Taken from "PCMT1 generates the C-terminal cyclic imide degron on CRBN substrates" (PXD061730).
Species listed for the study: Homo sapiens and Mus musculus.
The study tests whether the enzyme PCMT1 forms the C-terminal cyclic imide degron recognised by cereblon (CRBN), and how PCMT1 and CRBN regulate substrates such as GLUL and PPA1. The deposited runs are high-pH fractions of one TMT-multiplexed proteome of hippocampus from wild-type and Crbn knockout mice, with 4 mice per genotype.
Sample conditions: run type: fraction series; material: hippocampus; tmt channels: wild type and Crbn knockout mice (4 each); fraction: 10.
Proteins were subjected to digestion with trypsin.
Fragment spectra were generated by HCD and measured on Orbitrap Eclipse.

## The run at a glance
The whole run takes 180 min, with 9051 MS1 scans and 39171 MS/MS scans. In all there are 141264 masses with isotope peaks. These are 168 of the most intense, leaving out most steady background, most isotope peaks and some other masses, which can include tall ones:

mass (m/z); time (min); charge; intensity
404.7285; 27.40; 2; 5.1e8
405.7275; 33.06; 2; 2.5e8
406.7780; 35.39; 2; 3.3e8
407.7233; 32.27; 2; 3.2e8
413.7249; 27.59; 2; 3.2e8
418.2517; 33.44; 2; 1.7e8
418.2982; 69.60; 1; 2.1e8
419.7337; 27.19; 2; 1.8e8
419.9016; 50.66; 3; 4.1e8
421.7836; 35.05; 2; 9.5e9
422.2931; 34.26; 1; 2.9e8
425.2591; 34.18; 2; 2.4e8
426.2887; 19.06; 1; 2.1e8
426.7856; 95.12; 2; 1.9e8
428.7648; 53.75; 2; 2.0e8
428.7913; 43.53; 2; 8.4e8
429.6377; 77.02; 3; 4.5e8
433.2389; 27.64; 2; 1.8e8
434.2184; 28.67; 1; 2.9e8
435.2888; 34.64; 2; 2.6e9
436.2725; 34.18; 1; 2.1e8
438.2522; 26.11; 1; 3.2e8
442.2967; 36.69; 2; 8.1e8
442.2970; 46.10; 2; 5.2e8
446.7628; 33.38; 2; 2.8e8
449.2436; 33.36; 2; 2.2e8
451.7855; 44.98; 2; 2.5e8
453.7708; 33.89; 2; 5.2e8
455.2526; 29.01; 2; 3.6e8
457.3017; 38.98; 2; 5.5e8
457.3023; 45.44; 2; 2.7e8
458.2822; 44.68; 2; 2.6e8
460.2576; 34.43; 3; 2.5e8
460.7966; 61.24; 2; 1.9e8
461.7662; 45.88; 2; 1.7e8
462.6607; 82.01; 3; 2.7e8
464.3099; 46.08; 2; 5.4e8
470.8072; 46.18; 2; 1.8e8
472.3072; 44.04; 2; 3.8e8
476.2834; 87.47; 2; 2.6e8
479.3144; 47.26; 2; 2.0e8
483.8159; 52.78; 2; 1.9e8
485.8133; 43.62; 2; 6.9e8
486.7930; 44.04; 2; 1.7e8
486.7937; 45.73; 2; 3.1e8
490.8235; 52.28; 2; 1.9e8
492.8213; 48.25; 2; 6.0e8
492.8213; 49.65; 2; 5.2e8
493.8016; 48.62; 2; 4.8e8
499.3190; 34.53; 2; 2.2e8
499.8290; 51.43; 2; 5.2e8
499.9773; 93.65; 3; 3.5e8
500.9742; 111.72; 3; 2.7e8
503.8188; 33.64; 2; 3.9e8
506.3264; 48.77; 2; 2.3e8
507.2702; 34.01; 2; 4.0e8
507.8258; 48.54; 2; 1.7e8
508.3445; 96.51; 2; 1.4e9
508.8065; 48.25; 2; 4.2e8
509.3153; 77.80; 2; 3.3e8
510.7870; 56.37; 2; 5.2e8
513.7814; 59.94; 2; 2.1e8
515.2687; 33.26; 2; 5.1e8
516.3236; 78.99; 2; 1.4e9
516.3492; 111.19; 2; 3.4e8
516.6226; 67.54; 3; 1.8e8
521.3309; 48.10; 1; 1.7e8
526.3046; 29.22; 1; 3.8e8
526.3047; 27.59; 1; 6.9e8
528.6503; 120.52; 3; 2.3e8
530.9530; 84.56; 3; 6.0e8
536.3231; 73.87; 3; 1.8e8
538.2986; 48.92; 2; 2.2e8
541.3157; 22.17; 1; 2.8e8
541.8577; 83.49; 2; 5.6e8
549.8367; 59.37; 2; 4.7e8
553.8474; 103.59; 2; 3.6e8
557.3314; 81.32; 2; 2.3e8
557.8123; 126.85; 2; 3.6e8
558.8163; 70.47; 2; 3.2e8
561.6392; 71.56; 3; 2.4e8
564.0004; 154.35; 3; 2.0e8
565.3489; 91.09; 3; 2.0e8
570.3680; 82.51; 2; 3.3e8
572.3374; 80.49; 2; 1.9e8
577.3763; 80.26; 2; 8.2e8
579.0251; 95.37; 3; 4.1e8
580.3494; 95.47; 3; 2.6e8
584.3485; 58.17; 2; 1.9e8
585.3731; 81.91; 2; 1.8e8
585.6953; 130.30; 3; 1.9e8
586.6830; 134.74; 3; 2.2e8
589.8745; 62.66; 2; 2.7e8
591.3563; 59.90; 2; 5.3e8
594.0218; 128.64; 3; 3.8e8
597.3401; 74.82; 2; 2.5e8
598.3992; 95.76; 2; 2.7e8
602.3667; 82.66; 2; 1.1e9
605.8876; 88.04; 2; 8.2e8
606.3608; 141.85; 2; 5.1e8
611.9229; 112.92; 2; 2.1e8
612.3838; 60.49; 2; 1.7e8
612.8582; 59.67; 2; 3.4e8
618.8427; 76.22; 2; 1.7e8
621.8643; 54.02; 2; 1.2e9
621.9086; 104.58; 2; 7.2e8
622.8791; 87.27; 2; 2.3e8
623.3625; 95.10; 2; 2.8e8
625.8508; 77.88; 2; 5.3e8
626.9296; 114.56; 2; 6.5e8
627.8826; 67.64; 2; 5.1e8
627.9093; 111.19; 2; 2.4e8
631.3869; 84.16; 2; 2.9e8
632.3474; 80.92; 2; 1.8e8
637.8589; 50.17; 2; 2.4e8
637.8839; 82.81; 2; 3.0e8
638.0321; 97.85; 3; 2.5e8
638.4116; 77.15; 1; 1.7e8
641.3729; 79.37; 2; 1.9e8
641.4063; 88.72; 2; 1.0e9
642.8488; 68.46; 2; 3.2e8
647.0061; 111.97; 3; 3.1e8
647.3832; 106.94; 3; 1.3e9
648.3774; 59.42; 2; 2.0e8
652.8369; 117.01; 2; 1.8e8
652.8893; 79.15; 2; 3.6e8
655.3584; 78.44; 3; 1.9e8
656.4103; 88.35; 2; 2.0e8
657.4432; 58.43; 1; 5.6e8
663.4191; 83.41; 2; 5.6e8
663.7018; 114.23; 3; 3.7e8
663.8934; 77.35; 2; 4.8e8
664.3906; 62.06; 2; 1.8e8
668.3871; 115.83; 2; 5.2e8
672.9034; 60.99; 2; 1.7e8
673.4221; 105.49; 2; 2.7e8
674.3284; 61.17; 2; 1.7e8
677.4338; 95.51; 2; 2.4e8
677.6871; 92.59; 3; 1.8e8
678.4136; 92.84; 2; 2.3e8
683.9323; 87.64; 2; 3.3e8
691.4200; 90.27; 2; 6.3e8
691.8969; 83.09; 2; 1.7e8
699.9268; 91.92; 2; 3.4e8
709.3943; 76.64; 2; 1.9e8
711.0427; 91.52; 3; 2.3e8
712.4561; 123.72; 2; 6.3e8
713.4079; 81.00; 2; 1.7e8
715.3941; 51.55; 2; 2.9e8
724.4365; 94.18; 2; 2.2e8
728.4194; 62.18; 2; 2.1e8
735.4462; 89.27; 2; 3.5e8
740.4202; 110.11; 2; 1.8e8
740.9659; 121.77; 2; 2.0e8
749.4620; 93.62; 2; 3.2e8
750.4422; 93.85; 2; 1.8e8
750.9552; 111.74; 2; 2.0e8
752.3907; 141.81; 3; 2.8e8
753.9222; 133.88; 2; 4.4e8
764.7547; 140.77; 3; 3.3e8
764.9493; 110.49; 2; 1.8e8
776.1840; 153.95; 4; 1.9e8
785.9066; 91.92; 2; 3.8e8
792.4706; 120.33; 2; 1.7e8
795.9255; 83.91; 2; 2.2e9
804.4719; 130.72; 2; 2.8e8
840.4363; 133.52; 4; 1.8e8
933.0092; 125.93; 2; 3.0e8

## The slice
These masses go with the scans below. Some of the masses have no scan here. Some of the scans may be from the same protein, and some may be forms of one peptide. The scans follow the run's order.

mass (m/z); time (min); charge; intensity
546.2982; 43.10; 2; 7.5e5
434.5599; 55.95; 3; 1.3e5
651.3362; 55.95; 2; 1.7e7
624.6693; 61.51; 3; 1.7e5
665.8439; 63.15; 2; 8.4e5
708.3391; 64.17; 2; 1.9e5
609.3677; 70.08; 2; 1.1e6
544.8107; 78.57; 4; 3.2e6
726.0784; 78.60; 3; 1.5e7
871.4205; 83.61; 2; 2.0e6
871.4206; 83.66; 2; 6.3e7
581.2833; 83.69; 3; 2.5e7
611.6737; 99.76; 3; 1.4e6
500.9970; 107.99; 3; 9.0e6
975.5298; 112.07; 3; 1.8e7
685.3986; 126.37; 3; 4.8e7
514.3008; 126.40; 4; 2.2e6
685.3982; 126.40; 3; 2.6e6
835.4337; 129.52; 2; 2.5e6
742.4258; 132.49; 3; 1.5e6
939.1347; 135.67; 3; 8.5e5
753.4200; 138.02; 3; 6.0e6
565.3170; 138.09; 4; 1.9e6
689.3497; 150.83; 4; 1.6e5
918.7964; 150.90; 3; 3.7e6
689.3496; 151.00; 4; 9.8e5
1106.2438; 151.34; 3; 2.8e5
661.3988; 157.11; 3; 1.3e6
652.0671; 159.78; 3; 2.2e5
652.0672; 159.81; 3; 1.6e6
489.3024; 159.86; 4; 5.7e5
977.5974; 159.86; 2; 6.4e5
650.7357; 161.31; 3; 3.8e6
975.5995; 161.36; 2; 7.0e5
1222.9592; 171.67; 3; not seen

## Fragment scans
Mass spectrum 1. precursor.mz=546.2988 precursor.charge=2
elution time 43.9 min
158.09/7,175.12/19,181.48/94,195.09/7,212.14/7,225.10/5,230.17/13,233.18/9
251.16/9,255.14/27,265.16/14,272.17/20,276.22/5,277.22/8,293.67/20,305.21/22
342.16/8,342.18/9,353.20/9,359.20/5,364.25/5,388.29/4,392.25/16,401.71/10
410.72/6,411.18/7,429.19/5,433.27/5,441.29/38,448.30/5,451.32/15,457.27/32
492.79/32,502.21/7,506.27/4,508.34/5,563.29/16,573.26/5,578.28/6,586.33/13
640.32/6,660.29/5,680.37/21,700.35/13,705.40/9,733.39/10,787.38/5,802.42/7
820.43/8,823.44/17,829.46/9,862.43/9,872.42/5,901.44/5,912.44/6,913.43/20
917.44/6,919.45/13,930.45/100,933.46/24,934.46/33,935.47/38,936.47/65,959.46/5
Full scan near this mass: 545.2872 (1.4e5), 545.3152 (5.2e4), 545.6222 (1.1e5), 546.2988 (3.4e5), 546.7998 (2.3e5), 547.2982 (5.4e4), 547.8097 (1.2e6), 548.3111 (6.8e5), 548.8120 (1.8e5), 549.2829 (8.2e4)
Labelled peaks: 158.09 is y1-NH3, 175.12 is y1, 255.14 is y2-NH3, 272.17 is y2, 305.21 is whole tag, 342.18 is y3-NH3, 359.20 is y3, 364.25 is a1, 392.25 is b1, 401.71 is b5-H2O++, 410.72 is b5++, 506.27 is y4, 563.29 is y5, 586.33 is b3, 700.35 is y6, 705.40 is a4, 733.39 is b4, 802.42 is b5-H2O, 820.43 is b5
Candidates, best first:
1) [TMTpro]-SHGFSPR: 99%
From: Tyrosine-protein phosphatase non-receptor type substrate 1 (Sirpa, P97797) (or a close relative)

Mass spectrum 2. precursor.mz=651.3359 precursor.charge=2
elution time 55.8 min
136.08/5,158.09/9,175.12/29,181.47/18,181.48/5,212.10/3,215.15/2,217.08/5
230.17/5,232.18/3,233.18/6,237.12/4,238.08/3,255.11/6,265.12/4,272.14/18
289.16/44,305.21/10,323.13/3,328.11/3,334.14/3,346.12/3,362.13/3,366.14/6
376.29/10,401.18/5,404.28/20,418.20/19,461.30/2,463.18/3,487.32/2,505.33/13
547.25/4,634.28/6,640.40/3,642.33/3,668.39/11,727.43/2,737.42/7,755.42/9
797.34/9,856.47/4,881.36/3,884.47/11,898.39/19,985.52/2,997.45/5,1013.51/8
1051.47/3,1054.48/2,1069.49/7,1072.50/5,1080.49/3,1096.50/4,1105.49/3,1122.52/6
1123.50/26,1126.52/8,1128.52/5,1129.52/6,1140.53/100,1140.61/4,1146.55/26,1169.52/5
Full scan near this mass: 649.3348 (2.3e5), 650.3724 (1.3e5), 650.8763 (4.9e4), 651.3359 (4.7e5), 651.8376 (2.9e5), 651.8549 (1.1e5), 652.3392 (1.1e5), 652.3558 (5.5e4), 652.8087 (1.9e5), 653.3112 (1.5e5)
Labelled peaks: 136.08 is imm. Y, 158.09 is y1-NH3, 175.12 is y1, 217.08 is internal SE, 265.12 is y4-H2O++, 272.14 is y2-NH3, 289.16 is y2, 305.21 is whole tag, 328.11 is internal SEE-H2O, 346.12 is internal SEE, 376.29 is a1, 401.18 is y3-NH3, 404.28 is b1, 418.20 is y3, 487.32 is b2-H2O, 505.33 is b2, 547.25 is y4, 634.28 is y5, 640.40 is a3, 642.33 is prec-H2O++, 668.39 is b3, 727.43 is a4, 737.42 is b4-H2O, 755.42 is b4, 797.34 is y6, 856.47 is a5, 881.36 is y7-NH3, 884.47 is b5, 898.39 is y7, 985.52 is a6, 1013.51 is b6
Candidates, best first:
1) [TMTpro]-VTYSEENR: 99%
From: Urea transporter 1 (Slc14a1, Q8VHL0)

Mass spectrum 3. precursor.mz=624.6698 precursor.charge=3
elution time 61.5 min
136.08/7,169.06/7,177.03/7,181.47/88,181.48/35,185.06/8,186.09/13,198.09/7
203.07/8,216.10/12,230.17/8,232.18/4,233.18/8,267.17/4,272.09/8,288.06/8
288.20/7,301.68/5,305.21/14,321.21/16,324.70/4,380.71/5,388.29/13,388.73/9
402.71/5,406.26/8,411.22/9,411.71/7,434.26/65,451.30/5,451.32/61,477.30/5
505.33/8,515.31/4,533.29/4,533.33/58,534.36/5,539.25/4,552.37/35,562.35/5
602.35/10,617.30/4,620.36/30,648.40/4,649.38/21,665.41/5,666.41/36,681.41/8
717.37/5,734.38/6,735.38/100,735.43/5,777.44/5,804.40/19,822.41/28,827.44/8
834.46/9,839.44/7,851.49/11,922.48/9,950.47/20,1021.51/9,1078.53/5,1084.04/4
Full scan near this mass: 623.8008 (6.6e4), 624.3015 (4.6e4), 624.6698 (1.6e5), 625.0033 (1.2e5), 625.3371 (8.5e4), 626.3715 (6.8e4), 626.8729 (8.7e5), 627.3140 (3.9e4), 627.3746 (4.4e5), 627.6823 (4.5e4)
Labelled peaks: 185.06 is internal SD-H2O, 186.09 is internal GQ, 198.09 is internal SQ-H2O, 203.07 is internal SD, 216.10 is internal SQ, 305.21 is whole tag, 324.70 is y3-H2O++, 388.73 is y4-H2O++, 406.26 is a1, 434.26 is b1, 451.32 is y1, 505.33 is a2, 515.31 is b2-H2O, 533.33 is b2, 534.36 is y2-H2O, 552.37 is y2, 602.35 is b3-H2O, 620.36 is b3, 648.40 is y3-H2O, 649.38 is y3-NH3, 666.41 is y3, 717.37 is b4-H2O, 735.38 is b4, 777.44 is y4-NH3, 804.40 is b5-H2O, 822.41 is b5, 834.46 is y5-NH3, 851.49 is y5, 922.48 is a6, 950.47 is b6, 1021.51 is b7, 1078.53 is b8
Candidates, best first:
1) [TMTpro]-EVSDSQAGQNTK[TMTpro]: 99%
From: HIRA-interacting protein 3 (Hirip3, Q8BLH7)

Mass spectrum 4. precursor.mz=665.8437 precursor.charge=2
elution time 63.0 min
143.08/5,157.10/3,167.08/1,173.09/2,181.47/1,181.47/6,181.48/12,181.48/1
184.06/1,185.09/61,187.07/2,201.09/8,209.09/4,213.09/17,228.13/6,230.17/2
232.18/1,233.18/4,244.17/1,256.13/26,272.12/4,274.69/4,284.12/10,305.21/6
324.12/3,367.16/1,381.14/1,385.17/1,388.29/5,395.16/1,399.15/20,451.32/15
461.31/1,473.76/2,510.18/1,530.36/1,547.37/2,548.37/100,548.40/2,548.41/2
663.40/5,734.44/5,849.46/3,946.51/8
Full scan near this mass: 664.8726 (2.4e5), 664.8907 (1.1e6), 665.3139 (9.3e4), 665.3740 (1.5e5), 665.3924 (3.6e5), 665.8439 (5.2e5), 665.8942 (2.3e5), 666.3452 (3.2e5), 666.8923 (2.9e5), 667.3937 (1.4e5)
Labelled peaks: 143.08 is internal AA, 157.10 is a2, 167.08 is b2-H2O, 173.09 is internal AE-CO, 185.09 is b2, 187.07 is internal DA, 201.09 is internal AE, 213.09 is internal PD, 228.13 is a3, 256.13 is b3, 272.12 is internal AAE, 284.12 is internal PDA, 305.21 is whole tag, 367.16 is b4-H2O, 385.17 is b4, 399.15 is internal PDAD, 451.32 is y1, 473.76 is y6++, 530.36 is y2-H2O, 548.37 is y2, 663.40 is y3, 734.44 is y4, 849.46 is y5, 946.51 is y6
Candidates, best first:
1) [Acetyl]-AAAEPDADPK[TMTpro]: 99%
From: General transcription factor 3C polypeptide 5 (Gtf3c5, Q8R2T8)

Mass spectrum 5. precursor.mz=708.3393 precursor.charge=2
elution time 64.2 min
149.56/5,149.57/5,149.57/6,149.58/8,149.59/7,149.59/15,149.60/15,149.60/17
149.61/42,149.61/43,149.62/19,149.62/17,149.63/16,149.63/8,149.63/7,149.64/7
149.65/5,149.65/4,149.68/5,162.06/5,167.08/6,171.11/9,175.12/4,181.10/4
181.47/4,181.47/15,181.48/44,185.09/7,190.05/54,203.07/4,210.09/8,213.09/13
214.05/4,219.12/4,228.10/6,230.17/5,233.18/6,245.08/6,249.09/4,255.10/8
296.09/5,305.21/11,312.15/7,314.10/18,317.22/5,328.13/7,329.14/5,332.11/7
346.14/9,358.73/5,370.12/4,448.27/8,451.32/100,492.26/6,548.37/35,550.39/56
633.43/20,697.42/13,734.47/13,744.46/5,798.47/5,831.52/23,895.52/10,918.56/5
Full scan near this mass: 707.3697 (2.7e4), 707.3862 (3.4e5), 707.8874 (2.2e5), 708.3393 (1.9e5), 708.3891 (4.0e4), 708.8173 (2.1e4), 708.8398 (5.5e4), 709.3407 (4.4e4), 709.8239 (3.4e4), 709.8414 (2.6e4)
Labelled peaks: 162.06 is a1, 190.05 is b1, 255.10 is b2-CH4SO, 305.21 is whole tag, 314.10 is internal EDS-H2O, 328.13 is internal PTM[Oxidation]-H2O, 332.11 is internal EDS, 346.14 is internal PTM[Oxidation], 370.12 is b3-CH4SO, 448.27 is y5++, 451.32 is y1, 550.39 is y2, 633.43 is y3-CH4SO, 697.42 is y3, 734.47 is y4-CH4SO, 798.47 is y4, 831.52 is y5-CH4SO, 895.52 is y5, 918.56 is y6-CH4SO
Candidates, best first:
1) [Acetyl]-M[Oxidation]EDSPTM[Oxidation]VK[TMTpro]: 99%
From: Urea transporter 1 (Slc14a1, Q8VHL0)

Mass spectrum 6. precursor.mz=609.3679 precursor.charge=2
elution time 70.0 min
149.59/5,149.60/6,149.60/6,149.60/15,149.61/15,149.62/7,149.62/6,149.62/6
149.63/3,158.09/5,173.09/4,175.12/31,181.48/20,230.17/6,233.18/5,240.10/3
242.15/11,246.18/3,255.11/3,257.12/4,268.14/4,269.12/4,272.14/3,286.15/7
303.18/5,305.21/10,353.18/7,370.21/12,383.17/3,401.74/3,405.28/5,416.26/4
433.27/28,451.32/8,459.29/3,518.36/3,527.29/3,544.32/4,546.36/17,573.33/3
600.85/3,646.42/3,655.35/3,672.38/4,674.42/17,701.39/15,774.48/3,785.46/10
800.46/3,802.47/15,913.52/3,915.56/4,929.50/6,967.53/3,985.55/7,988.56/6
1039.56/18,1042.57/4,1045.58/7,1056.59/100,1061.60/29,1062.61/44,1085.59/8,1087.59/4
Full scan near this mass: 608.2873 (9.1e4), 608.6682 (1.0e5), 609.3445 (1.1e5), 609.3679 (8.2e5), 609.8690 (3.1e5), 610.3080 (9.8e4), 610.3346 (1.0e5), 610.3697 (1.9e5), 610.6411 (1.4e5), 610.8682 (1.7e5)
Labelled peaks: 158.09 is y1-NH3, 175.12 is y1, 286.15 is y2-NH3, 303.18 is y2, 305.21 is whole tag, 370.21 is internal LQQ, 405.28 is a1, 416.26 is y3, 433.27 is b1, 518.36 is a2, 527.29 is y4-NH3, 544.32 is y4, 546.36 is b2, 600.85 is prec-NH3++, 646.42 is a3, 655.35 is y5-NH3, 672.38 is y5, 674.42 is b3, 774.48 is a4, 785.46 is y6, 802.47 is b4, 915.56 is b5
Candidates, best first:
1) [TMTpro]-QLQQLQR: 99%
From: Autophagy-related protein 2 homolog A (Atg2a, Q6P4T0)

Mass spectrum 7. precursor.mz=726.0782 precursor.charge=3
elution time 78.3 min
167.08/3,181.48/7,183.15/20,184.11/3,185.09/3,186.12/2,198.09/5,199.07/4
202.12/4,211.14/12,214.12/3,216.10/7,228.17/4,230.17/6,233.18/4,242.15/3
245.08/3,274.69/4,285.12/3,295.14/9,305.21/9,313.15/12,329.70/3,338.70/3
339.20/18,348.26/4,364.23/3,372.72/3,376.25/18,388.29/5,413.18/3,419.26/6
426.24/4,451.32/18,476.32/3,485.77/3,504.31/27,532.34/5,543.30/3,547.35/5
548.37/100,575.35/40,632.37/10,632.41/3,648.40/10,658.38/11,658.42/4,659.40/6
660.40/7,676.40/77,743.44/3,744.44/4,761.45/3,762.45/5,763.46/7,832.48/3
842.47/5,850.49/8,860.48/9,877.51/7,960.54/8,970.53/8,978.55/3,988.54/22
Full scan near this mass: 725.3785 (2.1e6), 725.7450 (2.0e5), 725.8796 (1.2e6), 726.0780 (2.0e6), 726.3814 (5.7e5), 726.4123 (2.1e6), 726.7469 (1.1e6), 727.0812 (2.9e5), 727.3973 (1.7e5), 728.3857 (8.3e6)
Labelled peaks: 167.08 is internal PS-H2O, 183.15 is internal PL-CO, 185.09 is internal PS, 198.09 is internal SQ-H2O, 211.14 is internal PL, 216.10 is internal SQ, 242.15 is internal LQ, 274.69 is y2++, 295.14 is internal PSQ-H2O, 305.21 is whole tag, 313.15 is internal PSQ, 339.20 is internal QPL, 348.26 is a1, 376.25 is b1, 426.24 is internal SQPL, 451.32 is y1, 476.32 is a2, 504.31 is b2, 547.35 is a3, 548.37 is y2, 575.35 is b3, 648.40 is a4, 658.38 is b4-H2O, 658.42 is y3-H2O, 659.40 is y3-NH3, 676.40 is b4, 763.46 is y4, 832.48 is y5-H2O, 842.47 is b6-H2O, 850.49 is y5, 860.48 is b6, 960.54 is y6-H2O, 970.53 is b7-H2O, 978.55 is y6, 988.54 is b7
Candidates, best first:
1) [TMTpro]-AQATPSQPLQSSQPK[TMTpro]: 99%
From: AP2-associated protein kinase 1 (Aak1, Q3UHJ0)

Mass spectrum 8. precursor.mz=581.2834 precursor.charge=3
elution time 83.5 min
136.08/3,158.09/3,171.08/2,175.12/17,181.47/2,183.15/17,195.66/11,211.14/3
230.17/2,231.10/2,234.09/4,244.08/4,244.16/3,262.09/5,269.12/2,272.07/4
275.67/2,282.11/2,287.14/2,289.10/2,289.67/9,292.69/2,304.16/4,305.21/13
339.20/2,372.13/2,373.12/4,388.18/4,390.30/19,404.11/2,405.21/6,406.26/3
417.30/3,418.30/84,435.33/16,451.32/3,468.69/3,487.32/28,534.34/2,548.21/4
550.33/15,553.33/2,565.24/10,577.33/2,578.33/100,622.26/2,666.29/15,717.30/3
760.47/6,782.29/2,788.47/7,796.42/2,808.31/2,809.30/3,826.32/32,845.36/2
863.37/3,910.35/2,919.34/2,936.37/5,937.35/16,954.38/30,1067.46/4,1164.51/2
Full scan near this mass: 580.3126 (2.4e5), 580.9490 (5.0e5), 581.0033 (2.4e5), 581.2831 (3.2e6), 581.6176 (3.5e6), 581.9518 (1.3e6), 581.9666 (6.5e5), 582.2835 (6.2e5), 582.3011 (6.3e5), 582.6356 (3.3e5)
Labelled peaks: 158.09 is y1-NH3, 175.12 is y1, 183.15 is internal PL-CO, 211.14 is internal PL, 231.10 is internal TE, 234.09 is internal C[Carbamidomethyl]T-CO, 244.08 is internal C[Carbamidomethyl]T-H2O, 262.09 is internal C[Carbamidomethyl]T, 287.14 is y2-NH3, 289.10 is internal QC[Carbamidomethyl], 304.16 is y2, 305.21 is whole tag, 339.20 is internal PLQ, 388.18 is y3-NH3, 390.30 is a1, 405.21 is y3, 418.30 is b1, 468.69 is y7-H2O++, 548.21 is y4-NH3, 550.33 is a2, 565.24 is y4, 578.33 is b2, 666.29 is y5, 760.47 is a4, 788.47 is b4, 808.31 is y6-H2O, 809.30 is y6-NH3, 826.32 is y6, 936.37 is y7-H2O, 937.35 is y7-NH3, 954.38 is y7, 1067.46 is y8, 1164.51 is y9
Candidates, best first:
1) [TMTpro]-IC[Carbamidomethyl]PLQC[Carbamidomethyl]TC[Carbamidomethyl]TER: 99%
From: Oligodendrocyte-myelin glycoprotein (Omg, Q63912)

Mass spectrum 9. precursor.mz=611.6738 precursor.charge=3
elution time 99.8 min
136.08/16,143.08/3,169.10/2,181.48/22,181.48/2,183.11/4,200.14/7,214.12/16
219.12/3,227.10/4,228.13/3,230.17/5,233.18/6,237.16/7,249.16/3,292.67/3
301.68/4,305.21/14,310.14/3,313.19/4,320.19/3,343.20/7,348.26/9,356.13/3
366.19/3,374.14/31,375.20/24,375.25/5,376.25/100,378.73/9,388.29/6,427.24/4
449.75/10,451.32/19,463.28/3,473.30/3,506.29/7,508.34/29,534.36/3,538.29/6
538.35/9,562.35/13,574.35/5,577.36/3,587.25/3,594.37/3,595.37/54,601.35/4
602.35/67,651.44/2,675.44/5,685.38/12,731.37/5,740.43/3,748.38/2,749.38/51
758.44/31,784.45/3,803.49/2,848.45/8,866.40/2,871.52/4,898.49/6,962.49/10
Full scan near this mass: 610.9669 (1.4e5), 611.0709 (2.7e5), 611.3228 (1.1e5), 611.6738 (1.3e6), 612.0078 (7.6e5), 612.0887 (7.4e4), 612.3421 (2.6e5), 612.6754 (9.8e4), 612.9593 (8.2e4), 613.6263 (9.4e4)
Labelled peaks: 136.08 is imm. Y, 200.14 is internal NL-CO, 214.12 is internal VN, 227.10 is internal PE, 228.13 is internal NL, 305.21 is whole tag, 348.26 is a1, 356.13 is internal PEM[Oxidation]-H2O, 374.14 is internal PEM[Oxidation], 376.25 is b1, 451.32 is y1, 473.30 is b2, 508.34 is y2, 574.35 is a3, 577.36 is y3-H2O, 587.25 is internal PEM[Oxidation]VN, 595.37 is y3, 602.35 is b3, 685.38 is b4-CH4SO, 731.37 is b4-H2O, 740.43 is y4-H2O, 749.38 is b4, 758.44 is y4, 784.45 is b5-CH4SO, 848.45 is b5, 871.52 is y5, 898.49 is b6-CH4SO, 962.49 is b6
Candidates, best first:
1) [TMTpro]-APEM[Oxidation]VNLYSGK[TMTpro]: 99%
From: AP2-associated protein kinase 1 (Aak1, Q3UHJ0)

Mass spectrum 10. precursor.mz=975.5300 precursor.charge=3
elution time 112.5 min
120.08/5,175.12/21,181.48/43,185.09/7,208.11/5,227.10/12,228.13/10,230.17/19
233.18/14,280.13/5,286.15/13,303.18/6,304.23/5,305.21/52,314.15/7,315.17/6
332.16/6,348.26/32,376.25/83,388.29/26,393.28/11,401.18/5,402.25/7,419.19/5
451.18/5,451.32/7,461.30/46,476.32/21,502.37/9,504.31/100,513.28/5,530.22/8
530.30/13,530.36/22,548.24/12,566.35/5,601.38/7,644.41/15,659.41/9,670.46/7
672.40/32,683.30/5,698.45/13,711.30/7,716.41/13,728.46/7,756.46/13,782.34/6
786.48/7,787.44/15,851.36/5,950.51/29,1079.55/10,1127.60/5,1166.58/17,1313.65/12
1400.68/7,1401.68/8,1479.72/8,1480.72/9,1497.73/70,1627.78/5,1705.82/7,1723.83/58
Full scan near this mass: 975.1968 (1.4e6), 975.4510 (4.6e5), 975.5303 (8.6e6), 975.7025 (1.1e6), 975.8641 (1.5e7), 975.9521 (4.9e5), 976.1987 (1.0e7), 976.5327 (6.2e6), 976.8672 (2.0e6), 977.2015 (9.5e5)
Labelled peaks: 120.08 is imm. F, 175.12 is y1, 185.09 is internal PS, 227.10 is internal PE, 228.13 is internal VQ, 286.15 is y2-NH3, 303.18 is y2, 305.21 is whole tag, 314.15 is internal PSF-H2O, 315.17 is internal SVQ, 332.16 is internal PSF, 348.26 is a1, 376.25 is b1, 402.25 is y3, 419.19 is internal PSFS, 451.18 is internal SFSE, 476.32 is a2, 502.37 is internal PK[TMTpro]-CO, 504.31 is b2, 513.28 is y4-NH3, 530.30 is y4, 530.36 is internal PK[TMTpro], 548.24 is internal PSFSE, 601.38 is b6++, 644.41 is a4, 659.41 is internal K[TMTpro]PE, 672.40 is b4, 698.45 is internal PAPK[TMTpro], 711.30 is internal PSFSEY, 716.41 is y6, 756.46 is internal PK[TMTpro]PE, 787.44 is y7, 950.51 is y8, 1079.55 is y9, 1166.58 is y10, 1313.65 is y11, 1400.68 is y12, 1401.68 is y12 iso1, 1479.72 is y13-H2O, 1480.72 is y13-NH3, 1497.73 is y13, 1705.82 is y15-H2O, 1723.83 is y15
Candidates, best first:
1) [TMTpro]-AQPAPK[TMTpro]PEPSFSEYASVQVQR: 99%
From: Tyrosine-protein phosphatase non-receptor type substrate 1 (Sirpa, P97797)

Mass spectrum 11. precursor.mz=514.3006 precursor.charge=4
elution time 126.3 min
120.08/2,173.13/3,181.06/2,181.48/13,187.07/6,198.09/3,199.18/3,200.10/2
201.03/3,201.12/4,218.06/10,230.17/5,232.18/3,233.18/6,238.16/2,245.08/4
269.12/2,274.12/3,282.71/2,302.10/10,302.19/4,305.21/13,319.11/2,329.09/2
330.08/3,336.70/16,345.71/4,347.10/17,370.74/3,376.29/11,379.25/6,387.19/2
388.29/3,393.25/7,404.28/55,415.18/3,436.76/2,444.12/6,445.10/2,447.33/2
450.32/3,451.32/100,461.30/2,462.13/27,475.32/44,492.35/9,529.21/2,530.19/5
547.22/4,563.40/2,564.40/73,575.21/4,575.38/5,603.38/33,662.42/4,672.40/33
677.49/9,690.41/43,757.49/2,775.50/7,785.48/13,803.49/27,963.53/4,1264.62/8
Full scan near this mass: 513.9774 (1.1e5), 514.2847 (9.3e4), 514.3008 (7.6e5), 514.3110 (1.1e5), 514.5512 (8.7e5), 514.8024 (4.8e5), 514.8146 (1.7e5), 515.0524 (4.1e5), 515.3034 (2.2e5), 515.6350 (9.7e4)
Labelled peaks: 173.13 is internal SL-CO, 187.07 is internal GE, 200.10 is internal AQ, 201.12 is internal SL, 218.06 is internal C[Carbamidomethyl]G, 245.08 is internal ED, 274.12 is internal LC[Carbamidomethyl], 282.71 is y2++, 302.10 is internal GED, 305.21 is whole tag, 329.09 is internal C[Carbamidomethyl]GE-H2O, 347.10 is internal C[Carbamidomethyl]GE, 376.29 is a1, 404.28 is b1, 415.18 is internal GEDL, 447.33 is a2, 451.32 is y1, 462.13 is internal C[Carbamidomethyl]GED, 475.32 is b2, 564.40 is y2, 575.38 is a3, 603.38 is b3, 662.42 is a4, 672.40 is b4-H2O, 677.49 is y3, 690.41 is b4, 775.50 is a5, 785.48 is b5-H2O, 803.49 is b5, 963.53 is b6, 1264.62 is b9
Candidates, best first:
1) [TMTpro]-VAQSLC[Carbamidomethyl]GEDLIIK[TMTpro]: 99%
From: TAR DNA-binding protein 43 (Tardbp, Q921F2)

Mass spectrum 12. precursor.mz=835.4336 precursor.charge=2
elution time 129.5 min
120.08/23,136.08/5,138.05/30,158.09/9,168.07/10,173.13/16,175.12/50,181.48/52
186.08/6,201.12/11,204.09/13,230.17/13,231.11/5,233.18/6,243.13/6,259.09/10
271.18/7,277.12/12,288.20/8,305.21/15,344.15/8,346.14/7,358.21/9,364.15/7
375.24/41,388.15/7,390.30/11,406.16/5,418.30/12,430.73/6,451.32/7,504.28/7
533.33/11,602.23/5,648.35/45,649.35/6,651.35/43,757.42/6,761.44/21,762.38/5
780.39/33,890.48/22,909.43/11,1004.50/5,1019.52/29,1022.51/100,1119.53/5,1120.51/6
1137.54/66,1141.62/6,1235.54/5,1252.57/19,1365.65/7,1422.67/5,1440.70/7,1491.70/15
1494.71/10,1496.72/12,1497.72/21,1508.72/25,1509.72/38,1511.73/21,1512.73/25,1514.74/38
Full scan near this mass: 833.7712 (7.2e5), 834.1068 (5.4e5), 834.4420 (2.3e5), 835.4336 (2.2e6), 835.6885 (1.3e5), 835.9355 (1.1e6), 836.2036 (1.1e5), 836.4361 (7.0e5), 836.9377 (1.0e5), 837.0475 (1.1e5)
Labelled peaks: 120.08 is imm. F, 158.09 is y1-NH3, 173.13 is internal SI-CO, 175.12 is y1, 201.12 is internal SI, 243.13 is internal IE, 259.09 is internal EE, 271.18 is y2-NH3, 277.12 is internal EF, 288.20 is y2, 305.21 is whole tag, 344.15 is internal DDI, 346.14 is internal FES-H2O, 358.21 is y3-NH3, 364.15 is internal FES, 375.24 is y3, 388.15 is internal EEF-H2O, 390.30 is a1, 406.16 is internal EEF, 418.30 is b1, 504.28 is y4, 533.33 is b2, 648.35 is b3, 651.35 is y5, 761.44 is b4, 762.38 is y6-H2O, 780.39 is y6, 890.48 is b5, 909.43 is y7, 1004.50 is y8-H2O, 1019.52 is b6, 1022.51 is y8, 1119.53 is y9-H2O, 1120.51 is y9-NH3, 1137.54 is y9, 1235.54 is y10-NH3, 1252.57 is y10
Candidates, best first:
1) [TMTpro]-LDDIEEFESIR: 99%
From: Anaphase-promoting complex subunit CDC26 (Cdc26, Q99JP4)

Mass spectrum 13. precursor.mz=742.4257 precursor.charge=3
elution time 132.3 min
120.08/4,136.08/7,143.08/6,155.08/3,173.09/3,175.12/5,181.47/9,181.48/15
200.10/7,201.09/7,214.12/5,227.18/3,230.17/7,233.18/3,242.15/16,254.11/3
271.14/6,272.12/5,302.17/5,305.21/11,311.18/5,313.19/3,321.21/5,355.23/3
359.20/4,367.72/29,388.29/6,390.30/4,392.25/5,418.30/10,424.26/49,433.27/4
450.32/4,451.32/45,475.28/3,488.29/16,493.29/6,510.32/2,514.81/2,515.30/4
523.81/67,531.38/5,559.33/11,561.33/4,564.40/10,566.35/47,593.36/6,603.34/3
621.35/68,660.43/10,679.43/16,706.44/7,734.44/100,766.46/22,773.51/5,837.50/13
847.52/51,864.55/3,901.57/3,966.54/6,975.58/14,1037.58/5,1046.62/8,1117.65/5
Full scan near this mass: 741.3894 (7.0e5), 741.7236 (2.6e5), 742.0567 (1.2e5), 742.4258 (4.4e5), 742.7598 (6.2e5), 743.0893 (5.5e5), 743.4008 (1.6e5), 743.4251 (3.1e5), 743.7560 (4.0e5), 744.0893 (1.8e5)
Labelled peaks: 143.08 is internal AA, 173.09 is internal AE-CO, 200.10 is internal QA, 201.09 is internal AE, 214.12 is internal AAA, 227.18 is internal LL, 242.15 is internal QL, 254.11 is internal AAE-H2O, 271.14 is internal QAA, 272.12 is internal AAE, 305.21 is whole tag, 313.19 is internal LQA, 355.23 is internal QLL, 392.25 is b1, 451.32 is y1, 475.28 is b2-H2O, 493.29 is b2, 566.35 is y2, 593.36 is a3, 603.34 is b3-H2O, 621.35 is b3, 679.43 is y3, 706.44 is a4, 734.44 is b4, 766.46 is y4, 837.50 is y5, 847.52 is b5, 966.54 is y6, 975.58 is b6, 1037.58 is y7, 1046.62 is b7, 1117.65 is b8
Candidates, best first:
1) [TMTpro]-STQLLQAAAAEASLN[Deamidated]K[TMTpro]: 99%
From: AP2-associated protein kinase 1 (Aak1, Q3UHJ0)

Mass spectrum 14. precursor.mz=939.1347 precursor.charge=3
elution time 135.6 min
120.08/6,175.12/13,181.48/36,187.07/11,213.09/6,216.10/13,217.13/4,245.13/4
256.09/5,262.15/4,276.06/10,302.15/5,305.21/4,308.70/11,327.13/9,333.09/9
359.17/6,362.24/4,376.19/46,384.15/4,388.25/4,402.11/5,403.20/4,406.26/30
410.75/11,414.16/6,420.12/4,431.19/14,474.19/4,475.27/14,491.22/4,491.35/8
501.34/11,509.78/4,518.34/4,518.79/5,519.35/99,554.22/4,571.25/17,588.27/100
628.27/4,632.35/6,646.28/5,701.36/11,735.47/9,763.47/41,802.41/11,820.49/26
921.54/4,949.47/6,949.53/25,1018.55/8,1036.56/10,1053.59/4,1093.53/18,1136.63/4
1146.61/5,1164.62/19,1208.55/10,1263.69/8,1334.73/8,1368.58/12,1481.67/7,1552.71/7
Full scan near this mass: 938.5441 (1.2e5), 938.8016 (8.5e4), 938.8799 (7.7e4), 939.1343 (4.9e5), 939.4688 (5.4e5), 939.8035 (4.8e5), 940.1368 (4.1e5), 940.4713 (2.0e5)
Labelled peaks: 120.08 is imm. F, 175.12 is y1, 187.07 is internal GE, 213.09 is internal PD, 216.10 is internal SQ, 245.13 is y2-NH3, 262.15 is y2, 276.06 is internal C[Carbamidomethyl]D, 302.15 is internal PFG, 305.21 is whole tag, 327.13 is internal PDN, 333.09 is internal C[Carbamidomethyl]DG, 359.17 is y3-NH3, 376.19 is y3, 406.26 is b1, 414.16 is internal PDNS, 420.12 is internal C[Carbamidomethyl]DGS, 431.19 is internal PFGE, 474.19 is y4-NH3, 491.22 is y4, 491.35 is a2, 501.34 is b2-H2O, 519.35 is b2, 571.25 is y5-NH3, 588.27 is y5, 646.28 is internal PFGESQ, 701.36 is y6, 735.47 is a4, 763.47 is b4, 802.41 is y7, 820.49 is b5, 921.54 is a6, 949.47 is y8, 949.53 is b6, 1018.55 is b7-H2O, 1036.56 is b7, 1093.53 is y10, 1136.63 is a8, 1146.61 is b8-H2O, 1164.62 is b8, 1208.55 is y11, 1263.69 is b9, 1334.73 is b10, 1368.58 is y12, 1481.67 is y13, 1552.71 is y14
Candidates, best first:
1) [TMTpro]-TLPFGESQVAIC[Carbamidomethyl]DGSFTIPDNSR: 99%
From: AP2-associated protein kinase 1 (Aak1, Q3UHJ0) (or a close relative)

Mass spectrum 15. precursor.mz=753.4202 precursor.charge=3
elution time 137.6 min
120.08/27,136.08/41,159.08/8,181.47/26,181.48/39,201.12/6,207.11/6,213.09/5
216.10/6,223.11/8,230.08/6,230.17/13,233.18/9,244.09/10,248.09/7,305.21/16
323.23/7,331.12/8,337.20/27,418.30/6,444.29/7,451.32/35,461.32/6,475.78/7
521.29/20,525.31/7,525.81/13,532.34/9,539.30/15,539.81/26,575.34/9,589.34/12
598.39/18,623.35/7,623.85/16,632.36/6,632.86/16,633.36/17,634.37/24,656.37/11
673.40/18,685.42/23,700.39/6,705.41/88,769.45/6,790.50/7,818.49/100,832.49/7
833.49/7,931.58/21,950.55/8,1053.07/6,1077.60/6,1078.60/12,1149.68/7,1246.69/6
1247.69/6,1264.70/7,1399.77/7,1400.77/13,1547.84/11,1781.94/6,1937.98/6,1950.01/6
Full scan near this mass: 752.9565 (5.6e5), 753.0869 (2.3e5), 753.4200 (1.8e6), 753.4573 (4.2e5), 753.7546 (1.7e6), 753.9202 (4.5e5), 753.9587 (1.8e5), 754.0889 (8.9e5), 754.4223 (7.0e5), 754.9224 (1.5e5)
Labelled peaks: 120.08 is imm. F, 136.08 is imm. Y, 305.21 is whole tag, 337.20 is b3++, 451.32 is y1, 461.32 is b1, 539.30 is b6++, 598.39 is y2, 623.35 is b8-H2O++, 632.36 is b8++, 656.37 is b3-NH3, 673.40 is b3, 685.42 is y3, 769.45 is b4-NH3, 832.49 is y4, 833.49 is y4 iso1, 1077.60 is b6
Candidates, best first:
1) [TMTpro]-RPDIYQVSYFSFK[TMTpro]: 99%
From: AP2-associated protein kinase 1 (Aak1, Q3UHJ0)
Further peaks fit a co-eluting peptide: [TMTpro]-TDLALILSAGDN (2+, m/z 753.92): 248.09 is y2, 521.29 is b2, 634.37 is b3, 705.41 is b4, 818.49 is b5, 931.58 is b6

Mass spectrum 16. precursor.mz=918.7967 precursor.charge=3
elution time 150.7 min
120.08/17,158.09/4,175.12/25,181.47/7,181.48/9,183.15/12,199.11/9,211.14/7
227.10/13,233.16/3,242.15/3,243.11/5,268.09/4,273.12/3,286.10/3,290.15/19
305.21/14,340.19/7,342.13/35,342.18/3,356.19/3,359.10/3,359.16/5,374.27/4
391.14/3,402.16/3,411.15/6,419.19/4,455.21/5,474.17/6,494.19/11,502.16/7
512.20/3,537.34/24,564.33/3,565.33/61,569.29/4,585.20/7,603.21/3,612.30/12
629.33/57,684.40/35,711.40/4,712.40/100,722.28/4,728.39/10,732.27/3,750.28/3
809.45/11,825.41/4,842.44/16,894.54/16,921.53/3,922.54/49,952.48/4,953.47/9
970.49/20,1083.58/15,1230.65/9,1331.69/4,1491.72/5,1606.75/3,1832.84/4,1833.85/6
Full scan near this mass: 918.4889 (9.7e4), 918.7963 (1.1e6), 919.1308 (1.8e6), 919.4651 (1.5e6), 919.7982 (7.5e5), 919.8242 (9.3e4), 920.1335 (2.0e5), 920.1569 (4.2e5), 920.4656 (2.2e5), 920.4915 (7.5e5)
Labelled peaks: 120.08 is imm. F, 158.09 is y1-NH3, 175.12 is y1, 183.15 is internal PI-CO, 199.11 is internal PE-CO, 211.14 is internal PI, 227.10 is internal PE, 242.15 is internal IQ, 243.11 is internal QN, 273.12 is y2-NH3, 290.15 is y2, 305.21 is whole tag, 340.19 is internal IPE, 342.13 is internal PED, 342.18 is internal QNV, 356.19 is internal IQN, 374.27 is a1, 402.16 is y3-NH3, 419.19 is y3, 455.21 is internal IPED, 502.16 is internal PEDC[Carbamidomethyl], 537.34 is a2, 565.33 is b2, 603.21 is internal PEDC[Carbamidomethyl]T, 612.30 is y5-NH3, 629.33 is y5, 684.40 is a3, 712.40 is b3, 728.39 is y6, 750.28 is internal PEDC[Carbamidomethyl]TF, 809.45 is b4, 825.41 is y7-NH3, 842.44 is y7, 894.54 is a5, 922.54 is b5, 952.48 is y8-H2O, 953.47 is y8-NH3, 970.49 is y8, 1083.58 is y9, 1230.65 is y10, 1331.69 is y11, 1491.72 is y12, 1606.75 is y13, 1832.84 is y15, 1833.85 is y15 iso1
Candidates, best first:
1) [TMTpro]-PYFPIPEDC[Carbamidomethyl]TFIQNVPLEDR: 99%
From: Heterogeneous nuclear ribonucleoprotein U (Hnrnpu, Q8VEK3)

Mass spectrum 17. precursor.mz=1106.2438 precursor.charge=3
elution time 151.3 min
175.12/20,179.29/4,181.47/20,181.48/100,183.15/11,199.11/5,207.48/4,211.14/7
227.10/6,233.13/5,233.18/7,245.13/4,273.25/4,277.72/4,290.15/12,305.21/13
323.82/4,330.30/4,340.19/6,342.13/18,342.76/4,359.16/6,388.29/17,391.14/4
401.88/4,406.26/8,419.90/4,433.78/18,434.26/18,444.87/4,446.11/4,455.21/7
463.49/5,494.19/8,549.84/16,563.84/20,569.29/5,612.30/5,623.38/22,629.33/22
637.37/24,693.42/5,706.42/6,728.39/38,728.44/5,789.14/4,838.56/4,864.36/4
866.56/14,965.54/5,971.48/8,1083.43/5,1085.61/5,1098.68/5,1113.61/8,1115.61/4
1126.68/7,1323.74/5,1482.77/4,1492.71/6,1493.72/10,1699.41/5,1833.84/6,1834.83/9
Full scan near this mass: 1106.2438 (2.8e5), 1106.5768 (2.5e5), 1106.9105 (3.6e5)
Compared with scan 16, the neutral mass is about 562.34 Da heavier. The peaks in common include scan 16's y1, y2, y5 and y6.
Labelled peaks: 175.12 is y1, 290.15 is y2, 305.21 is whole tag, 340.19 is internal IPE, 342.13 is internal PED, 406.26 is a1, 433.78 is b2++, 434.26 is b1, 455.21 is internal IPED, 563.84 is b4++, 612.30 is y5-NH3, 629.33 is y5, 637.37 is b5++, 693.42 is internal K[TMTpro]PY, 728.39 is y6, 838.56 is a2, 866.56 is b2, 971.48 is y8, 1098.68 is a4, 1126.68 is b4, 1492.71 is y12, 1493.72 is y12 iso1, 1833.84 is y15, 1834.83 is y15 iso1
Candidates, best first:
1) [TMTpro]-EK[TMTpro]PYFPIPEDC[Carbamidomethyl]TFIQN[Deamidated]VPLEDR: 95%
From: Heterogeneous nuclear ribonucleoprotein U (Hnrnpu, Q8VEK3)

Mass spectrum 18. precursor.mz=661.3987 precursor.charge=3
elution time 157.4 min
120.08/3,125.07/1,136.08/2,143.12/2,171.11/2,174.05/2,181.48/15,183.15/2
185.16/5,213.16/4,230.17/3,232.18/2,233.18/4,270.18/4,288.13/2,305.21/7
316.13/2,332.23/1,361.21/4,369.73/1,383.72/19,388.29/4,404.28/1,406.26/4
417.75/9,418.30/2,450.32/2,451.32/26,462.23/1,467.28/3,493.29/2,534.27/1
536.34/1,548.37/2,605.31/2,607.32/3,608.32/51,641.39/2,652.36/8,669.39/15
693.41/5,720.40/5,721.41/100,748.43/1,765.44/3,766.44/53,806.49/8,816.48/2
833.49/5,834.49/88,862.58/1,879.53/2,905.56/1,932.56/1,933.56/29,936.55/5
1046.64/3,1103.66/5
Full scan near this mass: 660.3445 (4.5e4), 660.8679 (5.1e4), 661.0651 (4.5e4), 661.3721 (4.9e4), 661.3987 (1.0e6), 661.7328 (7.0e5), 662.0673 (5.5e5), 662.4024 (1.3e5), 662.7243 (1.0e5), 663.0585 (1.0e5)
Labelled peaks: 143.12 is internal LG-CO, 171.11 is internal LG, 185.16 is internal IV-CO, 213.16 is internal IV, 270.18 is internal VLG, 288.13 is internal PW[Dioxidation]-CO, 305.21 is whole tag, 316.13 is internal PW[Dioxidation], 383.72 is y3++, 406.26 is b1, 451.32 is y1, 493.29 is b2, 608.32 is b3, 652.36 is y2-NH3, 669.39 is y2, 693.41 is a4, 721.41 is b4, 748.43 is y3-H2O, 766.44 is y3, 806.49 is a5, 816.48 is b5-H2O, 834.49 is b5, 879.53 is y4, 905.56 is a6, 933.56 is b6, 936.55 is y5, 1046.64 is b7, 1103.66 is b8
Candidates, best first:
1) [TMTpro]-TSDLIVLGLPW[Dioxidation]K[TMTpro]: 90%
From: TAR DNA-binding protein 43 (Tardbp, Q921F2)

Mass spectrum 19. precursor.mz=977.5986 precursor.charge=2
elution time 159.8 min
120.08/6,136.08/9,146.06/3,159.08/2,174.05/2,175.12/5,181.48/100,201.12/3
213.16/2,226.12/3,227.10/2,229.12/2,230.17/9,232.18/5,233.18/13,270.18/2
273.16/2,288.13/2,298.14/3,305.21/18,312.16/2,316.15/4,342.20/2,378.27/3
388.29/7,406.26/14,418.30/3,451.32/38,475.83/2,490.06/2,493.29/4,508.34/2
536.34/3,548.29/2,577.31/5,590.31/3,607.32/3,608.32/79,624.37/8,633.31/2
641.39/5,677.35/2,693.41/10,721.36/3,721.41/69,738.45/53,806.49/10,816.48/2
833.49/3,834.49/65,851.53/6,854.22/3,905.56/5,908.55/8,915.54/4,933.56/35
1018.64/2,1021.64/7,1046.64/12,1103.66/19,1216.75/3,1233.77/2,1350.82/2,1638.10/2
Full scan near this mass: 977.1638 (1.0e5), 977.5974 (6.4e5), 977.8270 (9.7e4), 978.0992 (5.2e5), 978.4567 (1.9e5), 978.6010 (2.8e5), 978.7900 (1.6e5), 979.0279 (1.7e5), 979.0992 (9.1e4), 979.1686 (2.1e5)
Compared with scan 18, this peptide measures about 27.99 Da lighter. The peaks in common include scan 18's b2, b3, b4, b5, b6, b7, b8 and y1. Moved by the same mass: scan 18's y2 to 641.39, y3 to 738.45, y4 to 851.53, y5 to 908.55.
Labelled peaks: 201.12 is internal DL-CO, 213.16 is internal IV, 229.12 is internal DL, 270.18 is internal VLG, 288.13 is internal PW[Trp->Kynurenin], 298.14 is internal SDL-H2O, 305.21 is whole tag, 316.15 is internal SDL, 342.20 is internal DLI, 378.27 is a1, 406.26 is b1, 451.32 is y1, 493.29 is b2, 590.31 is b3-H2O, 608.32 is b3, 624.37 is y2-NH3, 641.39 is y2, 693.41 is a4, 721.41 is b4, 738.45 is y3, 806.49 is a5, 816.48 is b5-H2O, 834.49 is b5, 851.53 is y4, 905.56 is a6, 908.55 is y5, 915.54 is b6-H2O, 933.56 is b6, 1018.64 is a7, 1021.64 is y6, 1046.64 is b7, 1103.66 is b8, 1216.75 is b9
Candidates, best first:
1) [TMTpro]-TSDLIVLGLPW[Trp->Kynurenin]K[TMTpro]: 90%
From: TAR DNA-binding protein 43 (Tardbp, Q921F2)

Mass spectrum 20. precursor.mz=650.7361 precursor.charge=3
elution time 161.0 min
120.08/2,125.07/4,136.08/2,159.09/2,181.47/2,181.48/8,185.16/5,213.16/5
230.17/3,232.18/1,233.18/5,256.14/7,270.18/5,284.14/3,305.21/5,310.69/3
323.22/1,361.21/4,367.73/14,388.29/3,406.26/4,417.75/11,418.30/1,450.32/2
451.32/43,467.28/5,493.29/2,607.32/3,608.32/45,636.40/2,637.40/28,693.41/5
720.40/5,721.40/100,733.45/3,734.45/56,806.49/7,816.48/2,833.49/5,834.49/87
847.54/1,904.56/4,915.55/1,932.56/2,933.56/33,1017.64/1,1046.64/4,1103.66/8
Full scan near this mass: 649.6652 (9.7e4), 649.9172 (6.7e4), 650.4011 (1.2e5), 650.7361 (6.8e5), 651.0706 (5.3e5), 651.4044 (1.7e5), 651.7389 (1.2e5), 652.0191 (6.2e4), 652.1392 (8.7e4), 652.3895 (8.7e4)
Relative to scan 19, the neutral mass is about 4.00 Da lighter. Shared peaks include scan 19's b2, b3, b4, b5, b6, b7, b8 and y1. Moved by the same mass: that scan's y2 to 637.40, y3 to 734.45, y4 to 847.54, y5 to 904.56, y6 to 1017.64.
Labelled peaks: 159.09 is imm. W, 185.16 is internal IV-CO, 213.16 is internal IV, 256.14 is internal PW-CO, 270.18 is internal VLG, 284.14 is internal PW, 305.21 is whole tag, 310.69 is y2-NH3++, 367.73 is y3++, 406.26 is b1, 451.32 is y1, 493.29 is b2, 608.32 is b3, 637.40 is y2, 693.41 is a4, 721.40 is b4, 734.45 is y3, 806.49 is a5, 816.48 is b5-H2O, 834.49 is b5, 847.54 is y4, 904.56 is y5, 915.55 is b6-H2O, 933.56 is b6, 1017.64 is y6, 1046.64 is b7, 1103.66 is b8
Candidates, best first:
1) [TMTpro]-TSDLIVLGLPWK[TMTpro]: 99%
From: TAR DNA-binding protein 43 (Tardbp, Q921F2)

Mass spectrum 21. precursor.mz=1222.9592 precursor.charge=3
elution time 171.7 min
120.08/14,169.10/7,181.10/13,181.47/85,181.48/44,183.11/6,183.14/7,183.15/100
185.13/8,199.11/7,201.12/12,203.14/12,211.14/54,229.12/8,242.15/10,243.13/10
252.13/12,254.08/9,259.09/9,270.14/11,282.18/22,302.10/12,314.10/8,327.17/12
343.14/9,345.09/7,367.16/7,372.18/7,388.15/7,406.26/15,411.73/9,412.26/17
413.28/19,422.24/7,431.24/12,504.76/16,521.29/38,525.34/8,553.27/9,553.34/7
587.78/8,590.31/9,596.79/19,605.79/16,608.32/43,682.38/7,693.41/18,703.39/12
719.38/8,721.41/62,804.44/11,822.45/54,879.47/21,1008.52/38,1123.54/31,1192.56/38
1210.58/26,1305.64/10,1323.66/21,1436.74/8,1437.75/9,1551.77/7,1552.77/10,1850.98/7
Labelled peaks: 120.08 is imm. F, 169.10 is internal AP, 181.10 is internal PT-H2O, 183.11 is internal SL-H2O, 183.15 is internal PI-CO, 185.13 is y2-H2O, 199.11 is internal PT, 201.12 is internal SL, 203.14 is y2, 211.14 is internal PI, 229.12 is internal LD, 242.15 is internal AGL, 243.13 is internal LE, 252.13 is internal PTA-H2O, 259.09 is internal EE, 270.14 is internal PTA, 282.18 is internal API, 302.10 is internal GED, 327.17 is internal PTAG, 372.18 is internal LEE, 406.26 is b1, 413.28 is y4, 521.29 is b2, 553.34 is internal PTAGLL, 590.31 is b3-H2O, 608.32 is b3, 693.41 is a4, 703.39 is b4-H2O, 721.41 is b4, 804.44 is b5-H2O, 822.45 is b5, 879.47 is b6, 1008.52 is b7, 1123.54 is b8, 1192.56 is b9-H2O, 1210.58 is b9, 1305.64 is b10-H2O, 1323.66 is b10, 1436.74 is b11, 1437.75 is b11 iso1, 1551.77 is b12, 1552.77 is b12 iso1
Candidates, best first:
1) [TMTpro]-TDSLTGEDSLLDC[Carbamidomethyl]SLLSNPTAGLLEEFAPIAL: 90%
From: AP2-associated protein kinase 1 (Aak1, Q3UHJ0)

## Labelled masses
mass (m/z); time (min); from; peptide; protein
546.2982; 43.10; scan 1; [TMTpro]-SHGFSPR; Sirpa (or a close relative)
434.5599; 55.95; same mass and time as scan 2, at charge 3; [TMTpro]-VTYSEENR; Slc14a1
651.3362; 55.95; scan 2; [TMTpro]-VTYSEENR; Slc14a1
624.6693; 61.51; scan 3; [TMTpro]-EVSDSQAGQNTK[TMTpro]; Hirip3
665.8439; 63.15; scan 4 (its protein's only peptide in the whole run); [Acetyl]-AAAEPDADPK[TMTpro]; Gtf3c5 (rests on one peptide)
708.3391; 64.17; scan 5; [Acetyl]-M[Oxidation]EDSPTM[Oxidation]VK[TMTpro]; Slc14a1
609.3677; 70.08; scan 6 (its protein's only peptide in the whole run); [TMTpro]-QLQQLQR; Atg2a (rests on one peptide)
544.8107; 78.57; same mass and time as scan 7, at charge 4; [TMTpro]-AQATPSQPLQSSQPK[TMTpro]; Aak1
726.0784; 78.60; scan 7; [TMTpro]-AQATPSQPLQSSQPK[TMTpro]; Aak1
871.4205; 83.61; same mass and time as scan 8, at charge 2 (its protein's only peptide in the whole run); [TMTpro]-IC[Carbamidomethyl]PLQC[Carbamidomethyl]TC[Carbamidomethyl]TER; Omg (rests on one peptide)
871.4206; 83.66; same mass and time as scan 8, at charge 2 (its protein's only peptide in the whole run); [TMTpro]-IC[Carbamidomethyl]PLQC[Carbamidomethyl]TC[Carbamidomethyl]TER; Omg (rests on one peptide)
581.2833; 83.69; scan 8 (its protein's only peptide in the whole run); [TMTpro]-IC[Carbamidomethyl]PLQC[Carbamidomethyl]TC[Carbamidomethyl]TER; Omg (rests on one peptide)
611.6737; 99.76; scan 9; [TMTpro]-APEM[Oxidation]VNLYSGK[TMTpro]; Aak1
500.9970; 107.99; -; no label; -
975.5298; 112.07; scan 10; [TMTpro]-AQPAPK[TMTpro]PEPSFSEYASVQVQR; Sirpa
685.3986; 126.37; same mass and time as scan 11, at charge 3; [TMTpro]-VAQSLC[Carbamidomethyl]GEDLIIK[TMTpro]; Tardbp
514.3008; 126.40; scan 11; [TMTpro]-VAQSLC[Carbamidomethyl]GEDLIIK[TMTpro]; Tardbp
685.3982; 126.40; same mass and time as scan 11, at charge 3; [TMTpro]-VAQSLC[Carbamidomethyl]GEDLIIK[TMTpro]; Tardbp
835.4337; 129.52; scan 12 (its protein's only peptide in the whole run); [TMTpro]-LDDIEEFESIR; Cdc26 (rests on one peptide)
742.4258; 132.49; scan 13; [TMTpro]-STQLLQAAAAEASLN[Deamidated]K[TMTpro]; Aak1
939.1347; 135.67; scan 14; [TMTpro]-TLPFGESQVAIC[Carbamidomethyl]DGSFTIPDNSR; Aak1 (or a close relative)
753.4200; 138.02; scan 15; [TMTpro]-RPDIYQVSYFSFK[TMTpro]; Aak1
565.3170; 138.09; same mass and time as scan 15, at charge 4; [TMTpro]-RPDIYQVSYFSFK[TMTpro]; Aak1
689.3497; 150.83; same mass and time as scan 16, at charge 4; [TMTpro]-PYFPIPEDC[Carbamidomethyl]TFIQNVPLEDR; Hnrnpu
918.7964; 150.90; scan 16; [TMTpro]-PYFPIPEDC[Carbamidomethyl]TFIQNVPLEDR; Hnrnpu
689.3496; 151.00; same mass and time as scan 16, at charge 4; [TMTpro]-PYFPIPEDC[Carbamidomethyl]TFIQNVPLEDR; Hnrnpu
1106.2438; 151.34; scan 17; [TMTpro]-EK[TMTpro]PYFPIPEDC[Carbamidomethyl]TFIQN[Deamidated]VPLEDR; Hnrnpu
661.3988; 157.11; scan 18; [TMTpro]-TSDLIVLGLPW[Dioxidation]K[TMTpro]; Tardbp
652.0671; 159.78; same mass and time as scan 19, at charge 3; [TMTpro]-TSDLIVLGLPW[Trp->Kynurenin]K[TMTpro]; Tardbp
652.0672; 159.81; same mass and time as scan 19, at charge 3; [TMTpro]-TSDLIVLGLPW[Trp->Kynurenin]K[TMTpro]; Tardbp
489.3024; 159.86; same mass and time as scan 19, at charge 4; [TMTpro]-TSDLIVLGLPW[Trp->Kynurenin]K[TMTpro]; Tardbp
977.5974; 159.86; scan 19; [TMTpro]-TSDLIVLGLPW[Trp->Kynurenin]K[TMTpro]; Tardbp
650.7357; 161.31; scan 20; [TMTpro]-TSDLIVLGLPWK[TMTpro]; Tardbp
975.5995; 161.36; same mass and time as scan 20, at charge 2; [TMTpro]-TSDLIVLGLPWK[TMTpro]; Tardbp
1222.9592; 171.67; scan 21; [TMTpro]-TDSLTGEDSLLDC[Carbamidomethyl]SLLSNPTAGLLEEFAPIAL; Aak1

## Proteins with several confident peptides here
- Scans 1 and 10: 2 peptides of Tyrosine-protein phosphatase non-receptor type substrate 1 (Sirpa, P97797). These scans cover residues 173-179 and 492-512 of its 513 residues. 1 of the peptides could also come from a close relative.
- Scans 2 and 5: 2 peptides of Urea transporter 1 (Slc14a1, Q8VHL0). These scans cover residues 1-9 and 362-369 of its 384 residues.
- Scans 7, 9, 13, 14, 15 and 21: 6 peptides of AP2-associated protein kinase 1 (Aak1, Q3UHJ0). These scans cover residues 227-237, 259-281, 301-313, 420-434, 650-665 and 854-885 of its 959 residues. 1 of the peptides could also come from a close relative.
- Scans 11, 18, 19 and 20: 2 peptides of TAR DNA-binding protein 43 (Tardbp, Q921F2). These scans cover residues 103-114 and 239-251 of its 414 residues.
- Scans 16 and 17: 2 peptides of Heterogeneous nuclear ribonucleoprotein U (Hnrnpu, Q8VEK3). These scans cover residues 439-460 of its 800 residues.